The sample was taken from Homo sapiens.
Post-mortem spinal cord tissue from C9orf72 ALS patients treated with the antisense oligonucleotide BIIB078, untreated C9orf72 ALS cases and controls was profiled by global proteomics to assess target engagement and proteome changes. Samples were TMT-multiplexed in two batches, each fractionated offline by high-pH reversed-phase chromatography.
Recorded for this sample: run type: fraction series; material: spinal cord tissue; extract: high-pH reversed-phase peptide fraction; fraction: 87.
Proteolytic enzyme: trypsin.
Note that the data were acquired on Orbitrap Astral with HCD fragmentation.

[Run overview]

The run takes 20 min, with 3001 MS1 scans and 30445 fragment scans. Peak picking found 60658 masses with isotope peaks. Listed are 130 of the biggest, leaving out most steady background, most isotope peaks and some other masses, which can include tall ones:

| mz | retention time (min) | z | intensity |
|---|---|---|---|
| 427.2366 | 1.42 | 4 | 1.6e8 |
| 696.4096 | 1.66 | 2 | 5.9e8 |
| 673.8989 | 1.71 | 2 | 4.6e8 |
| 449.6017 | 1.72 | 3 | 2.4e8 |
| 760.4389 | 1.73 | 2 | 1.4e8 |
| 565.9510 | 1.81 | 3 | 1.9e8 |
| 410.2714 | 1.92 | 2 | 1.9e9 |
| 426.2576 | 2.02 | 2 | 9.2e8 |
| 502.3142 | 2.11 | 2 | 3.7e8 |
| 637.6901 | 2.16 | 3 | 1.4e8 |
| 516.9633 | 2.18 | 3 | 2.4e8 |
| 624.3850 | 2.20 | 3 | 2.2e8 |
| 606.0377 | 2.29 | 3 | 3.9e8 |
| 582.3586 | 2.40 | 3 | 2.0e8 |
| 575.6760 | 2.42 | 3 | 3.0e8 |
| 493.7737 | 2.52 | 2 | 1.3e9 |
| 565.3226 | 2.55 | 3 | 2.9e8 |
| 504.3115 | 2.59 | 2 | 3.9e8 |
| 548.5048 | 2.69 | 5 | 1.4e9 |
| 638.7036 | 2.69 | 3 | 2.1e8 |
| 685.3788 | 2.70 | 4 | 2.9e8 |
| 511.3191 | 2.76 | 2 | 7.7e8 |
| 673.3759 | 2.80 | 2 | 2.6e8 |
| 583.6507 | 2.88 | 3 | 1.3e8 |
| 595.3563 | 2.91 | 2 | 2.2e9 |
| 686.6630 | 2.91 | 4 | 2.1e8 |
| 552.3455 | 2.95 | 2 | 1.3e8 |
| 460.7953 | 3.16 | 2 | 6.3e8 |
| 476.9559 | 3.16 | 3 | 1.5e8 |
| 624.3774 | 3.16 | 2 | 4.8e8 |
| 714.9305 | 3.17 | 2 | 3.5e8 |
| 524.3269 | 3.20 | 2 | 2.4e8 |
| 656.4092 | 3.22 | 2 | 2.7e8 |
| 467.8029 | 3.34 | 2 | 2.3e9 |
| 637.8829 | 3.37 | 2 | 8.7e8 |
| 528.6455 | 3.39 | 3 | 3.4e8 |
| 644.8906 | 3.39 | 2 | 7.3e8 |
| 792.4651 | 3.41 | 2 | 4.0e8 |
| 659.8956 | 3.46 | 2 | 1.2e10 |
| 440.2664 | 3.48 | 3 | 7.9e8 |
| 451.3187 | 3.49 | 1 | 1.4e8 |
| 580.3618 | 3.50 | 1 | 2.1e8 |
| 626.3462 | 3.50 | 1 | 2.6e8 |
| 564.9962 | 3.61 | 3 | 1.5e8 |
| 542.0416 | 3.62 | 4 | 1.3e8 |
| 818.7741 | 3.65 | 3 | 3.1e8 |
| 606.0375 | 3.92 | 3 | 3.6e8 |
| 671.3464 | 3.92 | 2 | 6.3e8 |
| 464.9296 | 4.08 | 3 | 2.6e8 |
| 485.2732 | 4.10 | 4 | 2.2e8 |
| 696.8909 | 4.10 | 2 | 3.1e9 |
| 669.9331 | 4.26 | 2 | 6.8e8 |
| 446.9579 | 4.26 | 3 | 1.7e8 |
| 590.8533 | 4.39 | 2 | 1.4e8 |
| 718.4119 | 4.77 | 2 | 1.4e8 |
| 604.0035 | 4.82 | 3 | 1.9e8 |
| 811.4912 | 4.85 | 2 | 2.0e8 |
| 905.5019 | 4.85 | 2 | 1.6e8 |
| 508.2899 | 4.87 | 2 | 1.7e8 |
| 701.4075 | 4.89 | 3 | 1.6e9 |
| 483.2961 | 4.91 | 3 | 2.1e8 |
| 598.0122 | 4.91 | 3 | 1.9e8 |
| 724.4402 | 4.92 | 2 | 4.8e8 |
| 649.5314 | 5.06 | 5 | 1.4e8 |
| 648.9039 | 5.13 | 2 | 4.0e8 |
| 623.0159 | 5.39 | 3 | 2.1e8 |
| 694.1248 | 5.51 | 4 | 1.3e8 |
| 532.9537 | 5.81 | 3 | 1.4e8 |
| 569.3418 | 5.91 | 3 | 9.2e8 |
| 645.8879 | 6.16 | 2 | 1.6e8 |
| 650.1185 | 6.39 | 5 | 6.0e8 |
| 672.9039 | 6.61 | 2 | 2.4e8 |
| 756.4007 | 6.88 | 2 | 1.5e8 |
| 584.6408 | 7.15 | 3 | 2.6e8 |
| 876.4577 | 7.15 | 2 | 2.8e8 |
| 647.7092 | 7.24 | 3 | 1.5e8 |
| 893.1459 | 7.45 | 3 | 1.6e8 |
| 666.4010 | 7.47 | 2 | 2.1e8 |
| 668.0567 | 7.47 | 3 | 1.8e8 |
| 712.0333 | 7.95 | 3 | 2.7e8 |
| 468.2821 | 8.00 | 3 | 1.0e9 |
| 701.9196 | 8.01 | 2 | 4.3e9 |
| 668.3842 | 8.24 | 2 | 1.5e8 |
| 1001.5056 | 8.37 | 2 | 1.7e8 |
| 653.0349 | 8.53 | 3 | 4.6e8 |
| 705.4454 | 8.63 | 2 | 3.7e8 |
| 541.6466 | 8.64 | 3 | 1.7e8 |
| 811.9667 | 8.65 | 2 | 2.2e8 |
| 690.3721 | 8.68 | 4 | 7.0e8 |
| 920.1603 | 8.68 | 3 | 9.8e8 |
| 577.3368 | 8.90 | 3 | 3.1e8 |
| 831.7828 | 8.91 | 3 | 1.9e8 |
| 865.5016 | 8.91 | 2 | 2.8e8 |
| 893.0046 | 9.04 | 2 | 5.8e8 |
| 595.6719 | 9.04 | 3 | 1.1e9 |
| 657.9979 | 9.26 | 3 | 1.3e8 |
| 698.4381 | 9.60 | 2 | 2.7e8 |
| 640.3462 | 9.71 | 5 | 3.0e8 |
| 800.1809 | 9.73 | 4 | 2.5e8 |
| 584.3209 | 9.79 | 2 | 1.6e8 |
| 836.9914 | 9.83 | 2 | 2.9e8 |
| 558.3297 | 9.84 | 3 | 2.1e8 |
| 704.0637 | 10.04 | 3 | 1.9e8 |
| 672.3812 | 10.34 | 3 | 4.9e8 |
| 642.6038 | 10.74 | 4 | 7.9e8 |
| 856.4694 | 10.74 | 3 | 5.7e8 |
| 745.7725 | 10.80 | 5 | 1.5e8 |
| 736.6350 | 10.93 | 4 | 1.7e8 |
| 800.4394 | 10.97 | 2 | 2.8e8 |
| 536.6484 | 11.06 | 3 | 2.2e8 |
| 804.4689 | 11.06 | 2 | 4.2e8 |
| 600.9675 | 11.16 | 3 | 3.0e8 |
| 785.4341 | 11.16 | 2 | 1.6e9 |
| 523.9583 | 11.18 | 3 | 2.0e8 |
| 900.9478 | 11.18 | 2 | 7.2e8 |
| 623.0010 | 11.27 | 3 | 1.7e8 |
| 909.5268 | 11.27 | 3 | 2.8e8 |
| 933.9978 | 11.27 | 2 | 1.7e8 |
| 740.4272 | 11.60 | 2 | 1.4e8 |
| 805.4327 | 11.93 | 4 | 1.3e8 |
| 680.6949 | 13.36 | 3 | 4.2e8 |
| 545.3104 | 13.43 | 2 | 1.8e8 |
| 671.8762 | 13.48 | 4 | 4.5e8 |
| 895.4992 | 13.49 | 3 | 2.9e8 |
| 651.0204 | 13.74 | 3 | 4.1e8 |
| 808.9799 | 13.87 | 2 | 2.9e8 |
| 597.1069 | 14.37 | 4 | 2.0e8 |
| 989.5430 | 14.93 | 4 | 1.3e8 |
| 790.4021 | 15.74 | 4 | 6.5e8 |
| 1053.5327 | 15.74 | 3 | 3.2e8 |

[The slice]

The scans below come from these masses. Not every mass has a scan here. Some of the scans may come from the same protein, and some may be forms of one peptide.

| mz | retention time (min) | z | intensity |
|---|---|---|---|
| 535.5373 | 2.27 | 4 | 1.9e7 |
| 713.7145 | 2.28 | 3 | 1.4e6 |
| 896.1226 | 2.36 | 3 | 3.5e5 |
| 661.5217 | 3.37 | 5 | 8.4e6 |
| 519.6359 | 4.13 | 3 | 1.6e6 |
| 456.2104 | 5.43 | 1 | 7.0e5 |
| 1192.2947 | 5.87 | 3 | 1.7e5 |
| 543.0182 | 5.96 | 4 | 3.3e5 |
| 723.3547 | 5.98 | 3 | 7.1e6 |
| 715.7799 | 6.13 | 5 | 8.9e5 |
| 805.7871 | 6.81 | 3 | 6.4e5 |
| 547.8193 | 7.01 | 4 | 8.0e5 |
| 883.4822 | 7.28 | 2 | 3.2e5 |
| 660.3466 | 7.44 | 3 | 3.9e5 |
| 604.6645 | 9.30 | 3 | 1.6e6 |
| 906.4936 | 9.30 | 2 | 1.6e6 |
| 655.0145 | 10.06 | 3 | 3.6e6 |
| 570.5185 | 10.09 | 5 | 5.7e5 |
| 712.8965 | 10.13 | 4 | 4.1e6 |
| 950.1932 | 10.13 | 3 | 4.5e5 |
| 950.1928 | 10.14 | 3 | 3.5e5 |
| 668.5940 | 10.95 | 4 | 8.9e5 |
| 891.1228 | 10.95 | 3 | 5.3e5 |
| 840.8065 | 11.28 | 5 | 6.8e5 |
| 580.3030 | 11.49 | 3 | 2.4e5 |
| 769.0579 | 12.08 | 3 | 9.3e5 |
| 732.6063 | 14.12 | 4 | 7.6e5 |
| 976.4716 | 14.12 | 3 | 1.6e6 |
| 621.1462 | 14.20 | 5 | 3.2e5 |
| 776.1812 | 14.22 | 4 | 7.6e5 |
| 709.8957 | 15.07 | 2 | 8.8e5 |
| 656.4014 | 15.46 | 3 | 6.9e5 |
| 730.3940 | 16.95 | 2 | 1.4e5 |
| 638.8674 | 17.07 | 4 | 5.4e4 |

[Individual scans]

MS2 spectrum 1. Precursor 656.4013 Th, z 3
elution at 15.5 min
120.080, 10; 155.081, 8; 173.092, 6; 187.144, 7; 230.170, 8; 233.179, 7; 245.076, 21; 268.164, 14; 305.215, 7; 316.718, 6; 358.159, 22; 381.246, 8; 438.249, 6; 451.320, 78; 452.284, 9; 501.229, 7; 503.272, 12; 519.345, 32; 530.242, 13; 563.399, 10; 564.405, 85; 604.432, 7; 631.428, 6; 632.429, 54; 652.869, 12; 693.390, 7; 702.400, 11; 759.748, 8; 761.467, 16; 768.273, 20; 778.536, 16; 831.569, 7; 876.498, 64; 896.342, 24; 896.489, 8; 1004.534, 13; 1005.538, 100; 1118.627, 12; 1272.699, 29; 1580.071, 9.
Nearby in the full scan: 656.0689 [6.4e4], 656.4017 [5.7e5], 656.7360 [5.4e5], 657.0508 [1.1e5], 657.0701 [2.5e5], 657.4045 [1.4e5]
Best candidate: (tmtpro)-TLIEDEIATILK(tmtpro)
Probability correct: 99%
Marked peaks:
- y(1), 451.32
- y(2), 564.41
- y(4), 778.54
- b(2), 519.35
- b(3), 632.43
- b(4), 761.47
- b(5), 876.50
- b(6), 1005.54
- b(7), 1118.63
- y(5)-H2O, 831.57
- b(9)-H2O, 1272.70
- a(3), 604.43
- internal AT-H2O, 155.08
- internal AT, 173.09
- internal ED, 245.08
- internal IED, 358.16
- tag ion, 305.22

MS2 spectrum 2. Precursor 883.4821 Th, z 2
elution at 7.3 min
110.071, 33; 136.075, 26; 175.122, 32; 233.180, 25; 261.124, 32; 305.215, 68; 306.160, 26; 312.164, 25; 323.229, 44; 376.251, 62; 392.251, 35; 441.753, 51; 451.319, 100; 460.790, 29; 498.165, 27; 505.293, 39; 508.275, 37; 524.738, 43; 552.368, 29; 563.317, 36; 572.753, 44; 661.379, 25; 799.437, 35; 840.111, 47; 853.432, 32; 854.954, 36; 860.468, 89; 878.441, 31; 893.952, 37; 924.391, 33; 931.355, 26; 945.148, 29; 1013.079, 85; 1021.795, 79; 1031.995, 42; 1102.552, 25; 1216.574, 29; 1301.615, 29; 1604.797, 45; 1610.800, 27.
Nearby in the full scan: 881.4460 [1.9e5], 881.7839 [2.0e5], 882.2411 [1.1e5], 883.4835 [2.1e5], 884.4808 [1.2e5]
Best candidate: (tmtpro)-AEFFSSENVK(tmtpro)
Probability correct: 99%
Marked peaks:
- y(1), 451.32
- b(1), 376.25
- b(2), 505.29
- b(4), 799.44
- b(7), 1102.55
- b(8), 1216.57
- tag ion, 305.22

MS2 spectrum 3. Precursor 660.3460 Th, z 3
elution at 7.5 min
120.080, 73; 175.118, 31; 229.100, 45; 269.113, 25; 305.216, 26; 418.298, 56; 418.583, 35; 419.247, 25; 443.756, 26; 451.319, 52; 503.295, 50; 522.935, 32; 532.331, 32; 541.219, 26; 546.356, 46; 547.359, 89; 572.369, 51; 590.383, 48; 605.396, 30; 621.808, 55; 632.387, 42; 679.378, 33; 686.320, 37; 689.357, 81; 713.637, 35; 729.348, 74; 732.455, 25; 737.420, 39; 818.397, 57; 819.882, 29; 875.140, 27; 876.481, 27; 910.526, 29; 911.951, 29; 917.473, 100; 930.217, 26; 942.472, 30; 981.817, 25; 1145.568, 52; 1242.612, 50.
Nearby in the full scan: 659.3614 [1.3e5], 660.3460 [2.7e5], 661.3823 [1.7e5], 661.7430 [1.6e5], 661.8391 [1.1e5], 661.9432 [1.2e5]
Best candidate: (tmtpro)-LATM(ox)PPMVEGEGLASR
Probability correct: 99%
Marked peaks:
- y(1), 175.12
- y(5), 503.30
- y(7), 689.36
- y(8), 818.40
- y(9), 917.47
- y(11), 1145.57
- y(12), 1242.61
- y(12)²⁺, 621.81
- b(1), 418.30
- b(3), 590.38
- b(4), 737.42
- y(13)-H2O²⁺, 686.32
- b(3)-H2O, 572.37
- internal PM, 229.10
- tag ion, 305.22

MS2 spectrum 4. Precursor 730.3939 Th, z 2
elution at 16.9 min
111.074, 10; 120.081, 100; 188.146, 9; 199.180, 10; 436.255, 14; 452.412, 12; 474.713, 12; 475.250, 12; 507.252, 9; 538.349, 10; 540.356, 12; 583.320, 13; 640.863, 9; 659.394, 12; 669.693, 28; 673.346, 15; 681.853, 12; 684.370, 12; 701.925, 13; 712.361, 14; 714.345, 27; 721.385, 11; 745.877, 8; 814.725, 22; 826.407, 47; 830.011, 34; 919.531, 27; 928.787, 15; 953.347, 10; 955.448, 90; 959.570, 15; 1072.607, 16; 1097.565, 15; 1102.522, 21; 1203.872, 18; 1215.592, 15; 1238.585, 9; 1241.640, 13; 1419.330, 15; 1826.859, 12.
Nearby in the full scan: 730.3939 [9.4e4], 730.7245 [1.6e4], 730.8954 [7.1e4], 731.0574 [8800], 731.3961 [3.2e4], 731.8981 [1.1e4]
Best candidate: (tmtpro)-MFENEFLLL
Probability correct: 99%
Marked peaks:
- b(1), 436.26
- b(2), 583.32
- b(3), 712.36
- b(4), 826.41
- b(5), 955.45
- b(6), 1102.52
- b(7), 1215.59
- a(3), 684.37
- prec-H2O²⁺, 721.39
- imm F, 120.08

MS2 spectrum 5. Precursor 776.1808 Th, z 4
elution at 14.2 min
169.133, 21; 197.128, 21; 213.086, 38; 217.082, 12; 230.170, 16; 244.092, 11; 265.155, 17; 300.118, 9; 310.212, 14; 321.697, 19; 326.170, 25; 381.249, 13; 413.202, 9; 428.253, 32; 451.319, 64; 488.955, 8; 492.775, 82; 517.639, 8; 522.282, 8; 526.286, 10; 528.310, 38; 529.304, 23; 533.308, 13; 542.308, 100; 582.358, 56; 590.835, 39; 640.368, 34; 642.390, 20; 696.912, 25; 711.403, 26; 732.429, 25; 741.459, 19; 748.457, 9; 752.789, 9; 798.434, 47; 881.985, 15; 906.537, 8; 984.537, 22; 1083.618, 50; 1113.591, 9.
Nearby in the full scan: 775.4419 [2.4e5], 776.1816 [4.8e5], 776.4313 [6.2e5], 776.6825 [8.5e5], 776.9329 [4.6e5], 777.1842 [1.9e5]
Best candidate: (tmtpro)-SHLVNEVPVLASPDLLSEVSEMK(tmtpro)
Probability correct: 99%
Marked peaks:
- y(1), 451.32
- y(2), 582.36
- y(3), 711.40
- y(4), 798.43
- b(2), 529.30
- b(2)²⁺, 265.16
- b(3), 642.39
- b(3)²⁺, 321.70
- b(4), 741.46
- b(5)²⁺, 428.25
- b(6), 984.54
- b(6)²⁺, 492.78
- b(7), 1083.62
- b(7)²⁺, 542.31
- b(8)²⁺, 590.84
- b(9)²⁺, 640.37
- b(10)²⁺, 696.91
- b(11)²⁺, 732.43
- b(14)²⁺, 881.99
- b(7)-H2O²⁺, 533.31
- internal VP-CO, 169.13
- internal VP, 197.13
- internal PD, 213.09
- internal SE, 217.08
- internal NE, 244.09
- internal SPD, 300.12
- internal PVL, 310.21
- internal EVP, 326.17
- internal PVLA, 381.25
- internal SPDL, 413.20
- internal PDLLS, 526.29

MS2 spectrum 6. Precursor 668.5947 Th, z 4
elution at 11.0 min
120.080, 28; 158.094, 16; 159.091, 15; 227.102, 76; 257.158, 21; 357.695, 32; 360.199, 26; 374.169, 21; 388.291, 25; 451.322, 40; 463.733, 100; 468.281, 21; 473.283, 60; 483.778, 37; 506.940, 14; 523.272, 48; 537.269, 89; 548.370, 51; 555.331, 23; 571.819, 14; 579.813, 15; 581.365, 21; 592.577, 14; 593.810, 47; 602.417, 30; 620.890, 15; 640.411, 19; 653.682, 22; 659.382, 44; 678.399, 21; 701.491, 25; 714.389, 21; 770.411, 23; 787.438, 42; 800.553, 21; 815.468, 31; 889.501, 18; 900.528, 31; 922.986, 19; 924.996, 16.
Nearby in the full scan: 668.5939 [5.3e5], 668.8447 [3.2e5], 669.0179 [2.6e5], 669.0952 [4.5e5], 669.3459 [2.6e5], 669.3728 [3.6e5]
Best candidate: (tmtpro)-AHSNPDFLPVDNC(cam)LQSVLGQR
Probability correct: 99%
Marked peaks:
- y(3), 360.20
- y(4), 473.28
- y(6), 659.38
- y(7), 787.44
- y(8), 900.53
- b(2)²⁺, 257.16
- b(4), 714.39
- b(4)²⁺, 357.70
- b(6)²⁺, 463.73
- b(7)²⁺, 537.27
- b(8)²⁺, 593.81
- y(1)-NH3, 158.09
- y(5)-NH3, 555.33
- y(7)-NH3, 770.41
- imm F, 120.08

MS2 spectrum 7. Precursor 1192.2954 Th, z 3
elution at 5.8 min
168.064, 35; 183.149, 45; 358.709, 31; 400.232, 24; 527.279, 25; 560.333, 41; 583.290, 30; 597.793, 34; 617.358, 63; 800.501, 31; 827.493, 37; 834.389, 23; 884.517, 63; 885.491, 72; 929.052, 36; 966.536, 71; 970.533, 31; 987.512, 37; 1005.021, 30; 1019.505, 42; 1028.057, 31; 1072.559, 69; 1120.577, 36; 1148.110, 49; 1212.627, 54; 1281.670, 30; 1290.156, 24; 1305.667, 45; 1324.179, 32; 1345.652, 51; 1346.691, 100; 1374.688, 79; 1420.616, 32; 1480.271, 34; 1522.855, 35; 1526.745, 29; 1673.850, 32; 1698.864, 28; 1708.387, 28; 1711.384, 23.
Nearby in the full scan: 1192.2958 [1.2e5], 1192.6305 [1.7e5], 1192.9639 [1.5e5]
Best candidate: (tmtpro)-GPTGPIGP(ox)P(ox)GPAGQP(ox)GDK(tmtpro)GEGGAP(ox)GLP(ox)GIAGPR
Probability correct: 20%
Other possibilities: (tmtpro)-GPTGPIGPP(ox)GP(ox)AGQP(ox)GDK(tmtpro)GEGGAP(ox)GLP(ox)GIAGPR (confidence 15%)
Same sequence; the site is what is uncertain.
Marked peaks, taking the likeliest candidate:
- y(4), 400.23
- y(10), 966.54
- y(16)²⁺, 885.49
- y(19)²⁺, 1028.06
- y(21)²⁺, 1120.58
- y(27)²⁺, 1374.69
- b(3), 560.33
- b(4), 617.36
- b(6), 827.49
- b(7), 884.52
- b(19)²⁺, 1148.11
- b(20)²⁺, 1212.63
- b(16)-NH3, 1673.85

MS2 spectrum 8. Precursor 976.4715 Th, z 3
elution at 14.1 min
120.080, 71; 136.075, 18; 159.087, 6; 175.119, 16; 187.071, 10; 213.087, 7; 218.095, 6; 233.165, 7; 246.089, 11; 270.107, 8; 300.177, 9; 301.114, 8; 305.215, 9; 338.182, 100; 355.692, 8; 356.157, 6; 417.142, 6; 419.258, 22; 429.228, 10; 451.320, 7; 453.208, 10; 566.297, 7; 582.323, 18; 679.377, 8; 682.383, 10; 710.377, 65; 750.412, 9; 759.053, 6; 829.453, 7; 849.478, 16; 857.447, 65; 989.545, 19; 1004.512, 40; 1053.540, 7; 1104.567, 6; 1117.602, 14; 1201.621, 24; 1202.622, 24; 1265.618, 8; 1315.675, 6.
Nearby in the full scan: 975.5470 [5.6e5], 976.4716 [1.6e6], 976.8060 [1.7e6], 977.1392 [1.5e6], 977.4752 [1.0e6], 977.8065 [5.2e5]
Best candidate: (tmtpro)-NYQFFIGENMNPDGM(ox)VALLDYR
Probability correct: 99%
Marked peaks:
- y(1), 175.12
- y(2), 338.18
- y(3), 453.21
- y(4), 566.30
- y(5), 679.38
- y(6), 750.41
- y(7), 849.48
- y(9), 1053.54
- y(11), 1265.62
- b(1), 419.26
- b(2), 582.32
- b(3), 710.38
- b(4), 857.45
- b(5), 1004.51
- b(6), 1117.60
- y(9)-CH4SO, 989.55
- y(10)-CH4SO, 1104.57
- y(11)-CH4SO, 1201.62
- a(3), 682.38
- a(4), 829.45
- internal GE, 187.07
- internal PD, 213.09
- internal NM-CO, 218.10
- internal NM, 246.09
- internal PDG, 270.11
- internal GEN, 301.11
- internal PDGM(ox), 417.14
- imm F, 120.08
- imm Y, 136.08
- tag ion, 305.22
- y(11)-CH4SO 13C, 1202.62

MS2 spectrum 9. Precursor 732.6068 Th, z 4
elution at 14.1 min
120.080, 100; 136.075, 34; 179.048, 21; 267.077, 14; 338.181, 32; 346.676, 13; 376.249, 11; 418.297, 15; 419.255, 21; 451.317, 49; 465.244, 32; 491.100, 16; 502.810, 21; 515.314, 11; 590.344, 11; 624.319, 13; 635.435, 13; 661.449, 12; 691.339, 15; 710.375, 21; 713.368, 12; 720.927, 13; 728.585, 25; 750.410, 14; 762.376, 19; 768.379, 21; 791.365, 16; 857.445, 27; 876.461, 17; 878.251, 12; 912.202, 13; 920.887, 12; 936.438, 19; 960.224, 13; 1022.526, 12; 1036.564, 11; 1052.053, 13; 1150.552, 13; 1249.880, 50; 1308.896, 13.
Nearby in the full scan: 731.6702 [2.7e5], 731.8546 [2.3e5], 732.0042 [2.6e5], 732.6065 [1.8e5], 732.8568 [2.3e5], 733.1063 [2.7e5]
Best candidate: (tmtpro)-NYQFFIGENMNPDGM(ox)VALLDYR
Probability correct: 45%
Other possibilities: (tmtpro)-NYQFFIGENM(ox)NPDGMVALLDYR (confidence 15%); (tmtpro)-ASSHSTDLM(ox)EAMAMGSVEASYK(tmtpro) (confidence 5%)
Marked peaks, taking the likeliest candidate:
- y(2), 338.18
- y(6), 750.41
- b(1), 419.26
- b(3), 710.38
- b(4), 857.45
- y(10)-H2O, 1150.55
- internal FFIG, 465.24
- imm F, 120.08
- imm Y, 136.08

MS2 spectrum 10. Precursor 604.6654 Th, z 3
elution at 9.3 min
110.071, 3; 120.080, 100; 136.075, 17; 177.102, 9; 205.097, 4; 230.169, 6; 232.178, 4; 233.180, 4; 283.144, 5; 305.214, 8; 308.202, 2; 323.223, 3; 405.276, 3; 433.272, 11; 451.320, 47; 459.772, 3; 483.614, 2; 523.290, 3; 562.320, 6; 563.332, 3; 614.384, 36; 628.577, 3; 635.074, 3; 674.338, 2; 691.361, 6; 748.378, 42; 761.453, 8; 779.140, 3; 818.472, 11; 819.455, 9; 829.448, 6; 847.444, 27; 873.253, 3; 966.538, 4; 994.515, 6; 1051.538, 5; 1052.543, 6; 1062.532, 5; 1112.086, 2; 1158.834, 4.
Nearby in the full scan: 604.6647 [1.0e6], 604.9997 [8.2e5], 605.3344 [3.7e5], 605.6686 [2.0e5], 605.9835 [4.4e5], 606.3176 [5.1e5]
Best candidate: (tmtpro)-QEEGVFGFYK(tmtpro)
Probability correct: 99%
Marked peaks:
- y(1), 451.32
- y(2), 614.38
- y(3), 761.45
- y(4), 818.47
- b(1), 433.27
- b(2), 562.32
- b(3), 691.36
- b(4), 748.38
- b(5), 847.44
- b(6), 994.52
- b(7), 1051.54
- b(3)-NH3, 674.34
- b(5)-H2O, 829.45
- a(1), 405.28
- a(5), 819.46
- internal FG-CO, 177.10
- internal FG, 205.10
- imm F, 120.08
- imm Y, 136.08
- tag ion, 305.21
- b(7) 13C, 1052.54

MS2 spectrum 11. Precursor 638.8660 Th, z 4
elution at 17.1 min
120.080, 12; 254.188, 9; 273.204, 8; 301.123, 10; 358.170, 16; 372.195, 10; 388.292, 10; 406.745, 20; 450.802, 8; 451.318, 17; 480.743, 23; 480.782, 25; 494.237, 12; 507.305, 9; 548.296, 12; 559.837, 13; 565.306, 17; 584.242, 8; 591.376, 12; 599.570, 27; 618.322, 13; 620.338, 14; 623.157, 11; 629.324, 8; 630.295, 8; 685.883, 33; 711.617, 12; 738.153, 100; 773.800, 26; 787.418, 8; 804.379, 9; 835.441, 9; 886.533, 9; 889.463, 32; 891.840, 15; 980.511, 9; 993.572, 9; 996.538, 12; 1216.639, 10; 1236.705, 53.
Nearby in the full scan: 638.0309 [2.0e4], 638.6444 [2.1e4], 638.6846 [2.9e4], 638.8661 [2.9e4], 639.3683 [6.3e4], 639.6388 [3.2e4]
Best candidate: (tmtpro)-ENAPAIIFIDEIDAIATK(tmtpro)
Probability correct: 55%
Marked peaks:
- y(1), 451.32
- b(2), 548.30
- b(5), 787.42
- imm F, 120.08

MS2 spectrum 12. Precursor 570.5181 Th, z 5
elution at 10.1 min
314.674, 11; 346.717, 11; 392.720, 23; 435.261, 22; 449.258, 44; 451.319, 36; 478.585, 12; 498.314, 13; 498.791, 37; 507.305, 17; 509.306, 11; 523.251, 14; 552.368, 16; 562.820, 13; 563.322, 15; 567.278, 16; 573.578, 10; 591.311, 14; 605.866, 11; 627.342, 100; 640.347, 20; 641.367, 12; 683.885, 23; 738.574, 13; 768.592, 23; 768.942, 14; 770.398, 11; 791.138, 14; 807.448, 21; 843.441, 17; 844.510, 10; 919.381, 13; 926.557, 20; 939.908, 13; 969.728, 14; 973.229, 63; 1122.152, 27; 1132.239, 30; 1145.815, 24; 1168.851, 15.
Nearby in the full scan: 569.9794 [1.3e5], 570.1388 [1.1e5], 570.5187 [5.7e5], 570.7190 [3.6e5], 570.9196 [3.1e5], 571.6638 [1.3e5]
Best candidate: (tmtpro)-EGHVGLVQELLGR(cit)GSSVDSATK(tmtpro)
Probability correct: 80%
Marked peaks:
- y(1), 451.32
- y(2), 552.37
- b(3)²⁺, 314.67
- b(5)²⁺, 392.72
- b(6)²⁺, 449.26
- b(7)²⁺, 498.79
- b(8)²⁺, 562.82
- b(9)²⁺, 627.34
- b(10)²⁺, 683.89
- b(12)²⁺, 768.94
- y(4)-H2O²⁺, 346.72
- y(5)-H2O, 807.45
- b(8)²⁺ 13C, 563.32

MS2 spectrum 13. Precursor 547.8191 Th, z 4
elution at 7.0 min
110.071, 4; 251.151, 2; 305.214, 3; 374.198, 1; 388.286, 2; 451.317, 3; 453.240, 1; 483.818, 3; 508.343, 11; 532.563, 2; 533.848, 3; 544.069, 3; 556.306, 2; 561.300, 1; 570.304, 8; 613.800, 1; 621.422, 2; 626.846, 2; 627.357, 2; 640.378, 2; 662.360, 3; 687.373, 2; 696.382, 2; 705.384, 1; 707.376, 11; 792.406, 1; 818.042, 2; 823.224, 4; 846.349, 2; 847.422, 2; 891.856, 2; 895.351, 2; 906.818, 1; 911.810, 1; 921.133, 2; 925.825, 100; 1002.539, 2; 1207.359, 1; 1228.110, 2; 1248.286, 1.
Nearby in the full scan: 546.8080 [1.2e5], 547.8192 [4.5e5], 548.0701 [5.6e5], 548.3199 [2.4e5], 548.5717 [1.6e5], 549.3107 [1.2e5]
Best candidate: (tmtpro)-EEQTPLHIASRLGK(tmtpro) at M+1
Probability correct: 90%
Marked peaks:
- y(1), 451.32
- y(2), 508.34
- y(3), 621.42
- b(4), 792.41
- b(6), 1002.54
- b(7)²⁺, 570.30
- b(8)²⁺, 626.85
- b(9)²⁺, 662.36
- b(7)-H2O²⁺, 561.30
- imm H, 110.07
- tag ion, 305.21

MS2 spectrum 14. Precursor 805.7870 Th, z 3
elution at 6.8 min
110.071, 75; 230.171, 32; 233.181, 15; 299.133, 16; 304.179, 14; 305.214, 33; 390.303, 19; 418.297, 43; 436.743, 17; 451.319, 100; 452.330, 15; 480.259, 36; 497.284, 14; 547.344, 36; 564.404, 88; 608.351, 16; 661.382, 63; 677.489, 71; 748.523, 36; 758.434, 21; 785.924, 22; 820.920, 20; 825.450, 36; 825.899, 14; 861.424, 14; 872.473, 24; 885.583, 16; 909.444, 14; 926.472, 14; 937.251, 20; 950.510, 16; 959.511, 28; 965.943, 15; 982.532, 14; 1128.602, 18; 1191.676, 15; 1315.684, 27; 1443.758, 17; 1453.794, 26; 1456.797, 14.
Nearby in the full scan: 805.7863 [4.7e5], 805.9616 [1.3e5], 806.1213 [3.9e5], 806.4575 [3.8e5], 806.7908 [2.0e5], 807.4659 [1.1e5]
Best candidate: (tmtpro)-IENPNSLQDQSHALLK(tmtpro)
Probability correct: 99%
Marked peaks:
- y(1), 451.32
- y(2), 564.40
- y(3), 677.49
- y(4), 748.52
- y(5), 885.58
- y(8)²⁺, 608.35
- b(1), 418.30
- b(2), 547.34
- b(3), 661.38
- b(4), 758.43
- b(5), 872.47
- b(6), 959.51
- b(9), 1315.68
- b(14)²⁺, 926.47
- b(12)-NH3²⁺, 825.90
- b(13)-NH3²⁺, 861.42
- a(1), 390.30
- internal PNS, 299.13
- imm H, 110.07
- tag ion, 305.21

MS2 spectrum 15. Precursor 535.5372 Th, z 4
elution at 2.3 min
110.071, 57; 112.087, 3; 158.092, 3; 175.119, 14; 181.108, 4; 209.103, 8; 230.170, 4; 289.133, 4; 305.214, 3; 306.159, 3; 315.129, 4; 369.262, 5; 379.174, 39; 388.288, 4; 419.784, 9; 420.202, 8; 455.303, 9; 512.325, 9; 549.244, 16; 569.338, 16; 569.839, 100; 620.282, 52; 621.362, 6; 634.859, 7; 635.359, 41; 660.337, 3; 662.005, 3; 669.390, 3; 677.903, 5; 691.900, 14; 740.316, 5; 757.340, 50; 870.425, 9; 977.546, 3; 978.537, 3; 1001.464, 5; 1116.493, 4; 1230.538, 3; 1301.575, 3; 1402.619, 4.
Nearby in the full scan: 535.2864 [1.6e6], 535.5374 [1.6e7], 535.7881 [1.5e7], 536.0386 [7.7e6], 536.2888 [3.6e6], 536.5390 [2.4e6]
Best candidate: (tmtpro)-K(tmtpro)TANDMIHAENMR
Probability correct: 99%
Marked peaks:
- y(1), 175.12
- y(2), 306.16
- y(3), 420.20
- y(4), 549.24
- y(5), 620.28
- y(6), 757.34
- y(6)²⁺, 379.17
- y(7), 870.43
- y(8), 1001.46
- y(9), 1116.49
- y(10), 1230.54
- y(11), 1301.58
- y(12), 1402.62
- b(1)²⁺, 369.26
- b(2)²⁺, 419.78
- b(3)²⁺, 455.30
- b(4)²⁺, 512.33
- b(5)²⁺, 569.84
- b(6)²⁺, 635.36
- b(7)²⁺, 691.90
- y(1)-NH3, 158.09
- y(2)-NH3, 289.13
- y(6)-NH3, 740.32
- internal HA-CO, 181.11
- internal HA, 209.10
- internal AEN, 315.13
- imm H, 110.07
- imm R-NH3, 112.09
- tag ion, 305.21

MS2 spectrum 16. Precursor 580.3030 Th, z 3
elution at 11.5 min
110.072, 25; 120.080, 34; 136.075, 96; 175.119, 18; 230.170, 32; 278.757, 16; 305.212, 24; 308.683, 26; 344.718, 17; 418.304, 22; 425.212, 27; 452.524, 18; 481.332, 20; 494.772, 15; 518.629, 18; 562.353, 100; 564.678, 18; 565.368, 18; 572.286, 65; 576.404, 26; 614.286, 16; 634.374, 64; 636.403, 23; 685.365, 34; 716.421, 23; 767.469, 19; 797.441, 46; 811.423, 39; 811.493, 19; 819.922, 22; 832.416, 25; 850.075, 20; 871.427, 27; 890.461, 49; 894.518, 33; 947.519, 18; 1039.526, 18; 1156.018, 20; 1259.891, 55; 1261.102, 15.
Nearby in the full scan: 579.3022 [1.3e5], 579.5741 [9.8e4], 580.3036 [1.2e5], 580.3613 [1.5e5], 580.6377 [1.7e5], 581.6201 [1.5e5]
Best candidate: (tmtpro)-ISEYAADIFYSR
Probability correct: 99%
Marked peaks:
- y(1), 175.12
- y(3), 425.21
- y(4), 572.29
- y(5), 685.37
- y(7), 871.43
- b(1), 418.30
- b(3), 634.37
- b(4), 797.44
- imm F, 120.08
- imm Y, 136.08
- tag ion, 305.21

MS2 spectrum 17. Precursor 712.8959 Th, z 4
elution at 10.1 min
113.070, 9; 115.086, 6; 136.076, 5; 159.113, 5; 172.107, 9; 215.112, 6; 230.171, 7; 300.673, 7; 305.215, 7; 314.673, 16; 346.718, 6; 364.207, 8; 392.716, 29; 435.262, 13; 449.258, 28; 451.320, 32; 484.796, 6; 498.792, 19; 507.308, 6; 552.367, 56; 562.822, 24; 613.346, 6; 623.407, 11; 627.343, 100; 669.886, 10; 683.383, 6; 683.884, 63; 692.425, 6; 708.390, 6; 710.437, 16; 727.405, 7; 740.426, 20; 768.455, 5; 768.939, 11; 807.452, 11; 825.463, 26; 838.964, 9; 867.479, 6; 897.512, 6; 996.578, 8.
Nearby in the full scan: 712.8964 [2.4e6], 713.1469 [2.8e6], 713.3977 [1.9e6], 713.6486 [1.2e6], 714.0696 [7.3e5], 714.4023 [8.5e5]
Best candidate: (tmtpro)-EGHVGLVQELLGR(cit)GSSVDSATK(tmtpro)
Probability correct: 90%
Marked peaks:
- y(1), 451.32
- y(2), 552.37
- y(3), 623.41
- y(4), 710.44
- y(5), 825.46
- b(3)²⁺, 314.67
- b(4), 727.41
- b(4)²⁺, 364.21
- b(5)²⁺, 392.72
- b(6), 897.51
- b(6)²⁺, 449.26
- b(7), 996.58
- b(7)²⁺, 498.79
- b(8)²⁺, 562.82
- b(9)²⁺, 627.34
- b(10)²⁺, 683.88
- b(11)²⁺, 740.43
- b(12)²⁺, 768.94
- b(15)³⁺, 613.35
- y(4)-H2O, 692.43
- y(4)-H2O²⁺, 346.72
- y(5)-H2O, 807.45
- b(13)-NH3²⁺, 838.96
- b(14)-NH3²⁺, 867.48
- prec-H2O⁴⁺, 708.39
- internal GR(cit), 215.11
- tag ion, 305.22

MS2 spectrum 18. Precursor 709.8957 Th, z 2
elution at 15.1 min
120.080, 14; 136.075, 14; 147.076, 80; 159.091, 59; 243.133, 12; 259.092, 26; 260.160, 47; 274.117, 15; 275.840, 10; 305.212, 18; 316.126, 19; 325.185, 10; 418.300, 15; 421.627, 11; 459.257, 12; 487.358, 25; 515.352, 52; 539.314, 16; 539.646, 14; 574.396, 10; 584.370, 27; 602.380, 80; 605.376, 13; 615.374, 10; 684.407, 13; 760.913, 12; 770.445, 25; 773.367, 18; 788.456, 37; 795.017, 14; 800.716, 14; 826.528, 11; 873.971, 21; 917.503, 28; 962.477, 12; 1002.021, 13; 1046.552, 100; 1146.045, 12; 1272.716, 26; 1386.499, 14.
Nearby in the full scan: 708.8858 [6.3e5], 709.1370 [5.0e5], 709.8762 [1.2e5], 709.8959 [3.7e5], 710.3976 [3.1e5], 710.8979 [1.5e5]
Best candidate: (tmtpro)-PISWEELLQ
Probability correct: 99%
Marked peaks:
- y(1), 147.08
- y(2), 260.16
- b(2), 515.35
- b(3), 602.38
- b(4), 788.46
- b(5), 917.50
- b(6), 1046.55
- b(8), 1272.72
- y(2)-NH3, 243.13
- b(3)-H2O, 584.37
- b(4)-H2O, 770.45
- a(2), 487.36
- a(3), 574.40
- internal EE, 259.09
- internal SW, 274.12
- internal WE, 316.13
- imm W, 159.09
- tag ion, 305.21

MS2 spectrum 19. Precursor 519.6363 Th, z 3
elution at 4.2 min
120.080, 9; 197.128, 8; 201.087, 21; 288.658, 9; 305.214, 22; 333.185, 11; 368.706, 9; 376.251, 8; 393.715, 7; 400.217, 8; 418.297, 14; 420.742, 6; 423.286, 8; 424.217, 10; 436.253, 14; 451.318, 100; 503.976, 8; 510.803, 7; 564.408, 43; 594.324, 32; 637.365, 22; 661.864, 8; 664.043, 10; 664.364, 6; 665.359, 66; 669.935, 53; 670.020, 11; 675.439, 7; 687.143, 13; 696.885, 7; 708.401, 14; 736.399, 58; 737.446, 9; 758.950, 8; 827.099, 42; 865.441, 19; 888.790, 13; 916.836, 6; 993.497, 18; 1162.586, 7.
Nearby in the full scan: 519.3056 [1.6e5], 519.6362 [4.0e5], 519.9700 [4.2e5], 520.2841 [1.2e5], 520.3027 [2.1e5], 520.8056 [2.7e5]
Best candidate: (tmtpro)-MTGAAEQIK(tmtpro)
Probability correct: 99%
Marked peaks:
- y(1), 451.32
- y(2), 564.41
- y(7)²⁺, 510.80
- b(1), 436.25
- b(3), 594.32
- b(4), 665.36
- b(5), 736.40
- b(6), 865.44
- b(7), 993.50
- y(3)-NH3, 675.44
- a(4), 637.37
- a(5), 708.40
- internal AE, 201.09
- tag ion, 305.21

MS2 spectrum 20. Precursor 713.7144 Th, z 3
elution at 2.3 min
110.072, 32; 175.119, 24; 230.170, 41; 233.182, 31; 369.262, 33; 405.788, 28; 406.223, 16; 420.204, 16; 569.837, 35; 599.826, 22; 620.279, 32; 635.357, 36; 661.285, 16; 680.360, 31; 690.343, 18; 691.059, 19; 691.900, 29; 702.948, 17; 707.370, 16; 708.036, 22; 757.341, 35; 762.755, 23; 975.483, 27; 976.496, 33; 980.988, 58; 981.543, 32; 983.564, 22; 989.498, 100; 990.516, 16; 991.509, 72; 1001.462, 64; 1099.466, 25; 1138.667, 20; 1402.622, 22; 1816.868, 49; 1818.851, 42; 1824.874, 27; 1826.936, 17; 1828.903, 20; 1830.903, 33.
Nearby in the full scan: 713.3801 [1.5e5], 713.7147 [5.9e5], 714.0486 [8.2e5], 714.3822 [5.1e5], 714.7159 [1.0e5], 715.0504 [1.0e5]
The same neutral mass as scan 15, at another charge and at about the same time. The peaks in common include scan 15's b(6)²⁺, b(7)²⁺, y(1), y(3), y(5), y(6), y(8) and y(12).
Best candidate: (tmtpro)-K(tmtpro)TANDMIHAENMR
Probability correct: 99%
Marked peaks:
- y(1), 175.12
- y(3), 420.20
- y(5), 620.28
- y(6), 757.34
- y(8), 1001.46
- y(12), 1402.62
- b(1)²⁺, 369.26
- b(5), 1138.67
- b(5)²⁺, 569.84
- b(6)²⁺, 635.36
- b(7)²⁺, 691.90
- y(9)-NH3, 1099.47
- prec-NH3³⁺, 708.04
- imm H, 110.07

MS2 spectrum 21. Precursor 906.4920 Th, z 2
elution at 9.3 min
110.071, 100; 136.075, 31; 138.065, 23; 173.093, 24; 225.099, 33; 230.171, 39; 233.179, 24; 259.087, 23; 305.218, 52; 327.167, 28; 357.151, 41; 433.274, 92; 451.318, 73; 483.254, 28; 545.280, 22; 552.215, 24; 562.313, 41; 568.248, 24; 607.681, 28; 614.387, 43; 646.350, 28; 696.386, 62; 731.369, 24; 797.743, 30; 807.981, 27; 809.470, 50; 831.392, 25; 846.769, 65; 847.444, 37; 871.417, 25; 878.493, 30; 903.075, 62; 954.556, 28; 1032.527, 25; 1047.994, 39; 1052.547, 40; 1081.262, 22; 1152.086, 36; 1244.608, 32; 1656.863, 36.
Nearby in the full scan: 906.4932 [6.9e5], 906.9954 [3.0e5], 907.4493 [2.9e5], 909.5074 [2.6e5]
The same neutral mass as scan 10, at another charge and at about the same time. The peaks in common include scan 10's b(1), b(2), b(5), y(1) and y(2).
Best candidate: (tmtpro)-QEEGVFGFYK(tmtpro)
Probability correct: 99%
Marked peaks:
- y(1), 451.32
- y(2), 614.39
- b(1), 433.27
- b(2), 562.31
- b(5), 847.44
- imm Y, 136.08

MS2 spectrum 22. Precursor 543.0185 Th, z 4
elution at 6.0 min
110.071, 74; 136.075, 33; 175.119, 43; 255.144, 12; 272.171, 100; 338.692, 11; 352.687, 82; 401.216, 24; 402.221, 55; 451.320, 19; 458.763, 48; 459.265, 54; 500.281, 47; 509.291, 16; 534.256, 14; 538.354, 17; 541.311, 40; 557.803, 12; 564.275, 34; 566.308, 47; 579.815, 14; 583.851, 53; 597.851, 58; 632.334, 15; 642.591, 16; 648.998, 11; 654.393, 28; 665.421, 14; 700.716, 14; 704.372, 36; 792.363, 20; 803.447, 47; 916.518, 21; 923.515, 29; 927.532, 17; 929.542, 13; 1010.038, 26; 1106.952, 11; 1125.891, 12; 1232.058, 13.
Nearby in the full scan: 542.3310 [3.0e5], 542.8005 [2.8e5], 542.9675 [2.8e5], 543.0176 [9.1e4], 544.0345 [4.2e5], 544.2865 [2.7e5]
Best candidate: (tmtpro)-FDHVITNMNNNYEPR at M+1
Probability correct: 99%
Marked peaks:
- y(1), 175.12
- y(2), 272.17
- y(3), 401.22
- y(4), 564.28
- y(6), 792.36
- b(3), 704.37
- b(3)²⁺, 352.69
- b(4)²⁺, 402.22
- b(5), 916.52
- b(5)²⁺, 458.76
- b(6)²⁺, 509.29
- b(7)²⁺, 566.31
- y(2)-NH3, 255.14
- b(6)-H2O²⁺, 500.28
- b(7)-NH3²⁺, 557.80
- imm H, 110.07
- imm Y, 136.08
- b(5)²⁺ 13C, 459.27

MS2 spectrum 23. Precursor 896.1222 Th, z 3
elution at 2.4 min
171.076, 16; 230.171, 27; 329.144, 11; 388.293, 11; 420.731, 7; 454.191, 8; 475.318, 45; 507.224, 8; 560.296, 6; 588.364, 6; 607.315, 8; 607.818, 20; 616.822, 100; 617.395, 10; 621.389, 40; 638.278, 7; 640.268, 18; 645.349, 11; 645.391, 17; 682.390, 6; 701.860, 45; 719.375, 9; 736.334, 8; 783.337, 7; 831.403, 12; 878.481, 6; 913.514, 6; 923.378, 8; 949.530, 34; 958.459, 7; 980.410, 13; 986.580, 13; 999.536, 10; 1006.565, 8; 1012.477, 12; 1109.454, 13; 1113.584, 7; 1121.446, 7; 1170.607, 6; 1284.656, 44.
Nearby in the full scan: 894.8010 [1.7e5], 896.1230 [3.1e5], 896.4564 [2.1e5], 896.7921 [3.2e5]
Best candidate: (tmtpro)-GLP(ox)GPP(ox)GSNGNP(ox)GP(ox)P(ox)GPSGSP(ox)GK(tmtpro)
Probability correct: 70%
Marked peaks:
- y(3), 621.39
- y(7), 949.53
- y(8), 1006.57
- y(9)²⁺, 560.30
- y(10)²⁺, 616.82
- y(11)²⁺, 645.35
- y(12)²⁺, 701.86
- b(2), 475.32
- b(3), 588.36
- b(4), 645.39
- b(8), 999.54
- b(9), 1113.58
- b(10), 1170.61
- b(11), 1284.66
- y(10)-H2O²⁺, 607.82
- y(19)-H2O²⁺, 1012.48
- a(4), 617.40
- internal P(ox)G, 171.08
- internal PSGS, 329.14
- internal P(ox)GP(ox)P(ox)G, 454.19

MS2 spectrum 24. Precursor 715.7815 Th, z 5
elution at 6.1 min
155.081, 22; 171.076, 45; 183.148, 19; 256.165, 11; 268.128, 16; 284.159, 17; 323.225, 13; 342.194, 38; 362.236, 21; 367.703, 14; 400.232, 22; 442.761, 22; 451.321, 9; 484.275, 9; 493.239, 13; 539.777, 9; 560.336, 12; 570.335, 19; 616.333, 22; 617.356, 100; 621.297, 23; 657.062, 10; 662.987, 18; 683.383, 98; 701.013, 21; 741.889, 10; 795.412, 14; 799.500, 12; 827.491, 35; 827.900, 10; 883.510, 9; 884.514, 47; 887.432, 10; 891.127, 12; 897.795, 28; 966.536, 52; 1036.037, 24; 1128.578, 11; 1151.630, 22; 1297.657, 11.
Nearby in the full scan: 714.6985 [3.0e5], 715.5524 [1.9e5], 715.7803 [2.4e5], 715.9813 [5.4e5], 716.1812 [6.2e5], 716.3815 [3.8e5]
Best candidate: not identified

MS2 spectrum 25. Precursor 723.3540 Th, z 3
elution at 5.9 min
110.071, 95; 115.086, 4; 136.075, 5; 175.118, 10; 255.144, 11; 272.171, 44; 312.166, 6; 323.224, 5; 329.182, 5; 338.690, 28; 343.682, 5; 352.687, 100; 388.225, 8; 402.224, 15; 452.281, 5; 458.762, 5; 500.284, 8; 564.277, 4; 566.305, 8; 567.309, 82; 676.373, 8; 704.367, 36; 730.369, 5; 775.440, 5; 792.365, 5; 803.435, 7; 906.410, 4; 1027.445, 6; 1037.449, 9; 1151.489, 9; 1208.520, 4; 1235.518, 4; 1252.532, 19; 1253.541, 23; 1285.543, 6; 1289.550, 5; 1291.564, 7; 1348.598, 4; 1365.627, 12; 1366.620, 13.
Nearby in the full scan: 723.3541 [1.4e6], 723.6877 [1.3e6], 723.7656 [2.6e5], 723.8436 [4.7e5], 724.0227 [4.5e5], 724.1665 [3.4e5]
Best candidate: (tmtpro)-FDHVITNMNNNYEPR
Probability correct: 99%
Marked peaks:
- y(1), 175.12
- y(2), 272.17
- y(4), 564.28
- y(6), 792.37
- y(7), 906.41
- y(8), 1037.45
- y(9), 1151.49
- y(10), 1252.53
- y(11), 1365.63
- b(1), 452.28
- b(2), 567.31
- b(3), 704.37
- b(3)²⁺, 352.69
- b(4), 803.44
- b(4)²⁺, 402.22
- b(5)²⁺, 458.76
- b(7)²⁺, 566.31
- y(2)-NH3, 255.14
- y(10)-NH3, 1235.52
- y(11)-NH3, 1348.60
- b(3)-H2O²⁺, 343.68
- b(6)-H2O²⁺, 500.28
- a(3), 676.37
- a(4), 775.44
- internal ITN, 329.18
- imm H, 110.07
- imm Y, 136.08
- y(10) 13C, 1253.54
- y(11) 13C, 1366.62

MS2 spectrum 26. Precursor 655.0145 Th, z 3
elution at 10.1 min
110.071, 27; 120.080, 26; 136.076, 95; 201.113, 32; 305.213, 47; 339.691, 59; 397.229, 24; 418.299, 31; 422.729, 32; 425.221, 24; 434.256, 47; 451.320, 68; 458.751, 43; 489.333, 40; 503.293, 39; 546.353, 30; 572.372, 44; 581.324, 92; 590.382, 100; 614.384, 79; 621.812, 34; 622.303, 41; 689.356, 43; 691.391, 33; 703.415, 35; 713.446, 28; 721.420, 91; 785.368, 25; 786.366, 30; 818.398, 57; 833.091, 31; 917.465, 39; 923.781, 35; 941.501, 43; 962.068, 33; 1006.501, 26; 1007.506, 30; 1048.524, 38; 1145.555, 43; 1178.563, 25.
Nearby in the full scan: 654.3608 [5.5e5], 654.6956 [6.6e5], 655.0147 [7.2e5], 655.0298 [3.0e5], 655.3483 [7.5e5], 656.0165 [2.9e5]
Against scan 3, the neutral mass is about 15.99 Da lighter. Recurring here: scan 3's b(1), b(3), y(5), y(7), y(8), y(9), y(11) and y(12)²⁺. Shifted by that mass: that scan's b(4) to 721.42.
Best candidate: (tmtpro)-LATMPPMVEGEGLASR
Probability correct: 99%
Marked peaks:
- y(5), 503.29
- y(7), 689.36
- y(8), 818.40
- y(9), 917.47
- y(10), 1048.52
- y(11), 1145.56
- y(12)²⁺, 621.81
- b(1), 418.30
- b(2), 489.33
- b(3), 590.38
- b(4), 721.42
- b(3)-H2O, 572.37
- b(4)-H2O, 703.42
- internal PPMV, 425.22
- tag ion, 305.21

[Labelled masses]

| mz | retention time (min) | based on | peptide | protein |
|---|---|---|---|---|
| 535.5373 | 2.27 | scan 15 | (tmtpro)-K(tmtpro)TANDMIHAENMR | MSN |
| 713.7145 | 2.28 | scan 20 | (tmtpro)-K(tmtpro)TANDMIHAENMR | MSN |
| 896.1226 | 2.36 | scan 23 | (tmtpro)-GLP(ox)GPP(ox)GSNGNP(ox)GP(ox)P(ox)GPSGSP(ox)GK(tmtpro) (uncertain) | COL3A1, if the peptide is right |
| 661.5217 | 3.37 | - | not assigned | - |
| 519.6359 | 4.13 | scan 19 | (tmtpro)-MTGAAEQIK(tmtpro) | TPT1 (or a close relative) |
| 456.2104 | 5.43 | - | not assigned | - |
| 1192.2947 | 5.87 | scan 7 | (tmtpro)-GPTGPIGP(ox)P(ox)GPAGQP(ox)GDK(tmtpro)GEGGAP(ox)GLP(ox)GIAGPR (only a guess) | COL3A1, if the peptide is right |
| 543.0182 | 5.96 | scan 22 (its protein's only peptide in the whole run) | (tmtpro)-FDHVITNMNNNYEPR at M+1 | C1QB (rests on one peptide) |
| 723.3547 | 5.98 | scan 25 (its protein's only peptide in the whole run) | (tmtpro)-FDHVITNMNNNYEPR | C1QB (rests on one peptide) |
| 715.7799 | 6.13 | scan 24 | not assigned | - |
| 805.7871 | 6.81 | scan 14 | (tmtpro)-IENPNSLQDQSHALLK(tmtpro) | ANK2 |
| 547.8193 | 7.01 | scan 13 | (tmtpro)-EEQTPLHIASRLGK(tmtpro) at M+1 | ANK2 |
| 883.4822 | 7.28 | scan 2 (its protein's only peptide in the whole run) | (tmtpro)-AEFFSSENVK(tmtpro) | C1GALT1C1 (rests on one peptide) |
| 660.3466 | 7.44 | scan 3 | (tmtpro)-LATM(ox)PPMVEGEGLASR | ANK2 |
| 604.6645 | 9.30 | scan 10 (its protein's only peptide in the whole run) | (tmtpro)-QEEGVFGFYK(tmtpro) | SLC25A46 (rests on one peptide) |
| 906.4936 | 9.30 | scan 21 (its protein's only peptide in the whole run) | (tmtpro)-QEEGVFGFYK(tmtpro) | SLC25A46 (rests on one peptide) |
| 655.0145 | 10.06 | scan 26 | (tmtpro)-LATMPPMVEGEGLASR | ANK2 |
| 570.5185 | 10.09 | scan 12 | (tmtpro)-EGHVGLVQELLGR(cit)GSSVDSATK(tmtpro) (uncertain) | ANK2, if the peptide is right |
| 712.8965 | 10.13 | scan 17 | (tmtpro)-EGHVGLVQELLGR(cit)GSSVDSATK(tmtpro) | ANK2 |
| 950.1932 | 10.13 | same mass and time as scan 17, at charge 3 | (tmtpro)-EGHVGLVQELLGR(cit)GSSVDSATK(tmtpro) | ANK2 |
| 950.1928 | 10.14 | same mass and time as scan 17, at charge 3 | (tmtpro)-EGHVGLVQELLGR(cit)GSSVDSATK(tmtpro) | ANK2 |
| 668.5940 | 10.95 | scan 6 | (tmtpro)-AHSNPDFLPVDNC(cam)LQSVLGQR | STRIP1 |
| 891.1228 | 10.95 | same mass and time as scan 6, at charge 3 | (tmtpro)-AHSNPDFLPVDNC(cam)LQSVLGQR | STRIP1 |
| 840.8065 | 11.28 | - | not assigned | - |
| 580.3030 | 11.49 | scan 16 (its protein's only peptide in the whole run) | (tmtpro)-ISEYAADIFYSR | USP48 (rests on one peptide) |
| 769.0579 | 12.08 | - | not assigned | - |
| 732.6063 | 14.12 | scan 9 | (tmtpro)-NYQFFIGENMNPDGM(ox)VALLDYR (only a guess) | TPT1, if the peptide is right |
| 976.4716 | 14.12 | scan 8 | (tmtpro)-NYQFFIGENMNPDGM(ox)VALLDYR | TPT1 |
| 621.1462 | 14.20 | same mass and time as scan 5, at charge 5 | (tmtpro)-SHLVNEVPVLASPDLLSEVSEMK(tmtpro) | ANK2 |
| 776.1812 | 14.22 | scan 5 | (tmtpro)-SHLVNEVPVLASPDLLSEVSEMK(tmtpro) | ANK2 |
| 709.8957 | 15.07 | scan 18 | (tmtpro)-PISWEELLQ | STRIP1 |
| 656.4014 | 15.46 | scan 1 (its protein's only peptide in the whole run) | (tmtpro)-TLIEDEIATILK(tmtpro) | STK3 (rests on one peptide) |
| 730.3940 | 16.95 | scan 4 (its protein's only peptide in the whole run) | (tmtpro)-MFENEFLLL | ABR (rests on one peptide) |
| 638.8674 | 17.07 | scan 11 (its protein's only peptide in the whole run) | (tmtpro)-ENAPAIIFIDEIDAIATK(tmtpro) (uncertain) | PSMC4, if the peptide is right (rests on one peptide) |

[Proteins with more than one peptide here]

- Scans 3, 5, 13, 14, 17 and 26: 5 peptides of Ankyrin-2 (ANK2, Q01484). These scans cover residues 74-95, 496-509, 1014-1029, 1489-1511 and 3603-3618 of its 3957 residues. Scan 12 may belong here too.
- Scans 6 and 18: 2 peptides of Striatin-interacting protein 1 (STRIP1, Q5VSL9). These scans cover residues 786-806 and 829-837 of its 837 residues.
- Scans 8 and 19: 2 peptides of Translationally-controlled tumor protein (TPT1, P13693). These scans cover residues 115-123 and 131-152 of its 172 residues. 1 of the peptides could also come from a close relative. Scan 9 may belong here too.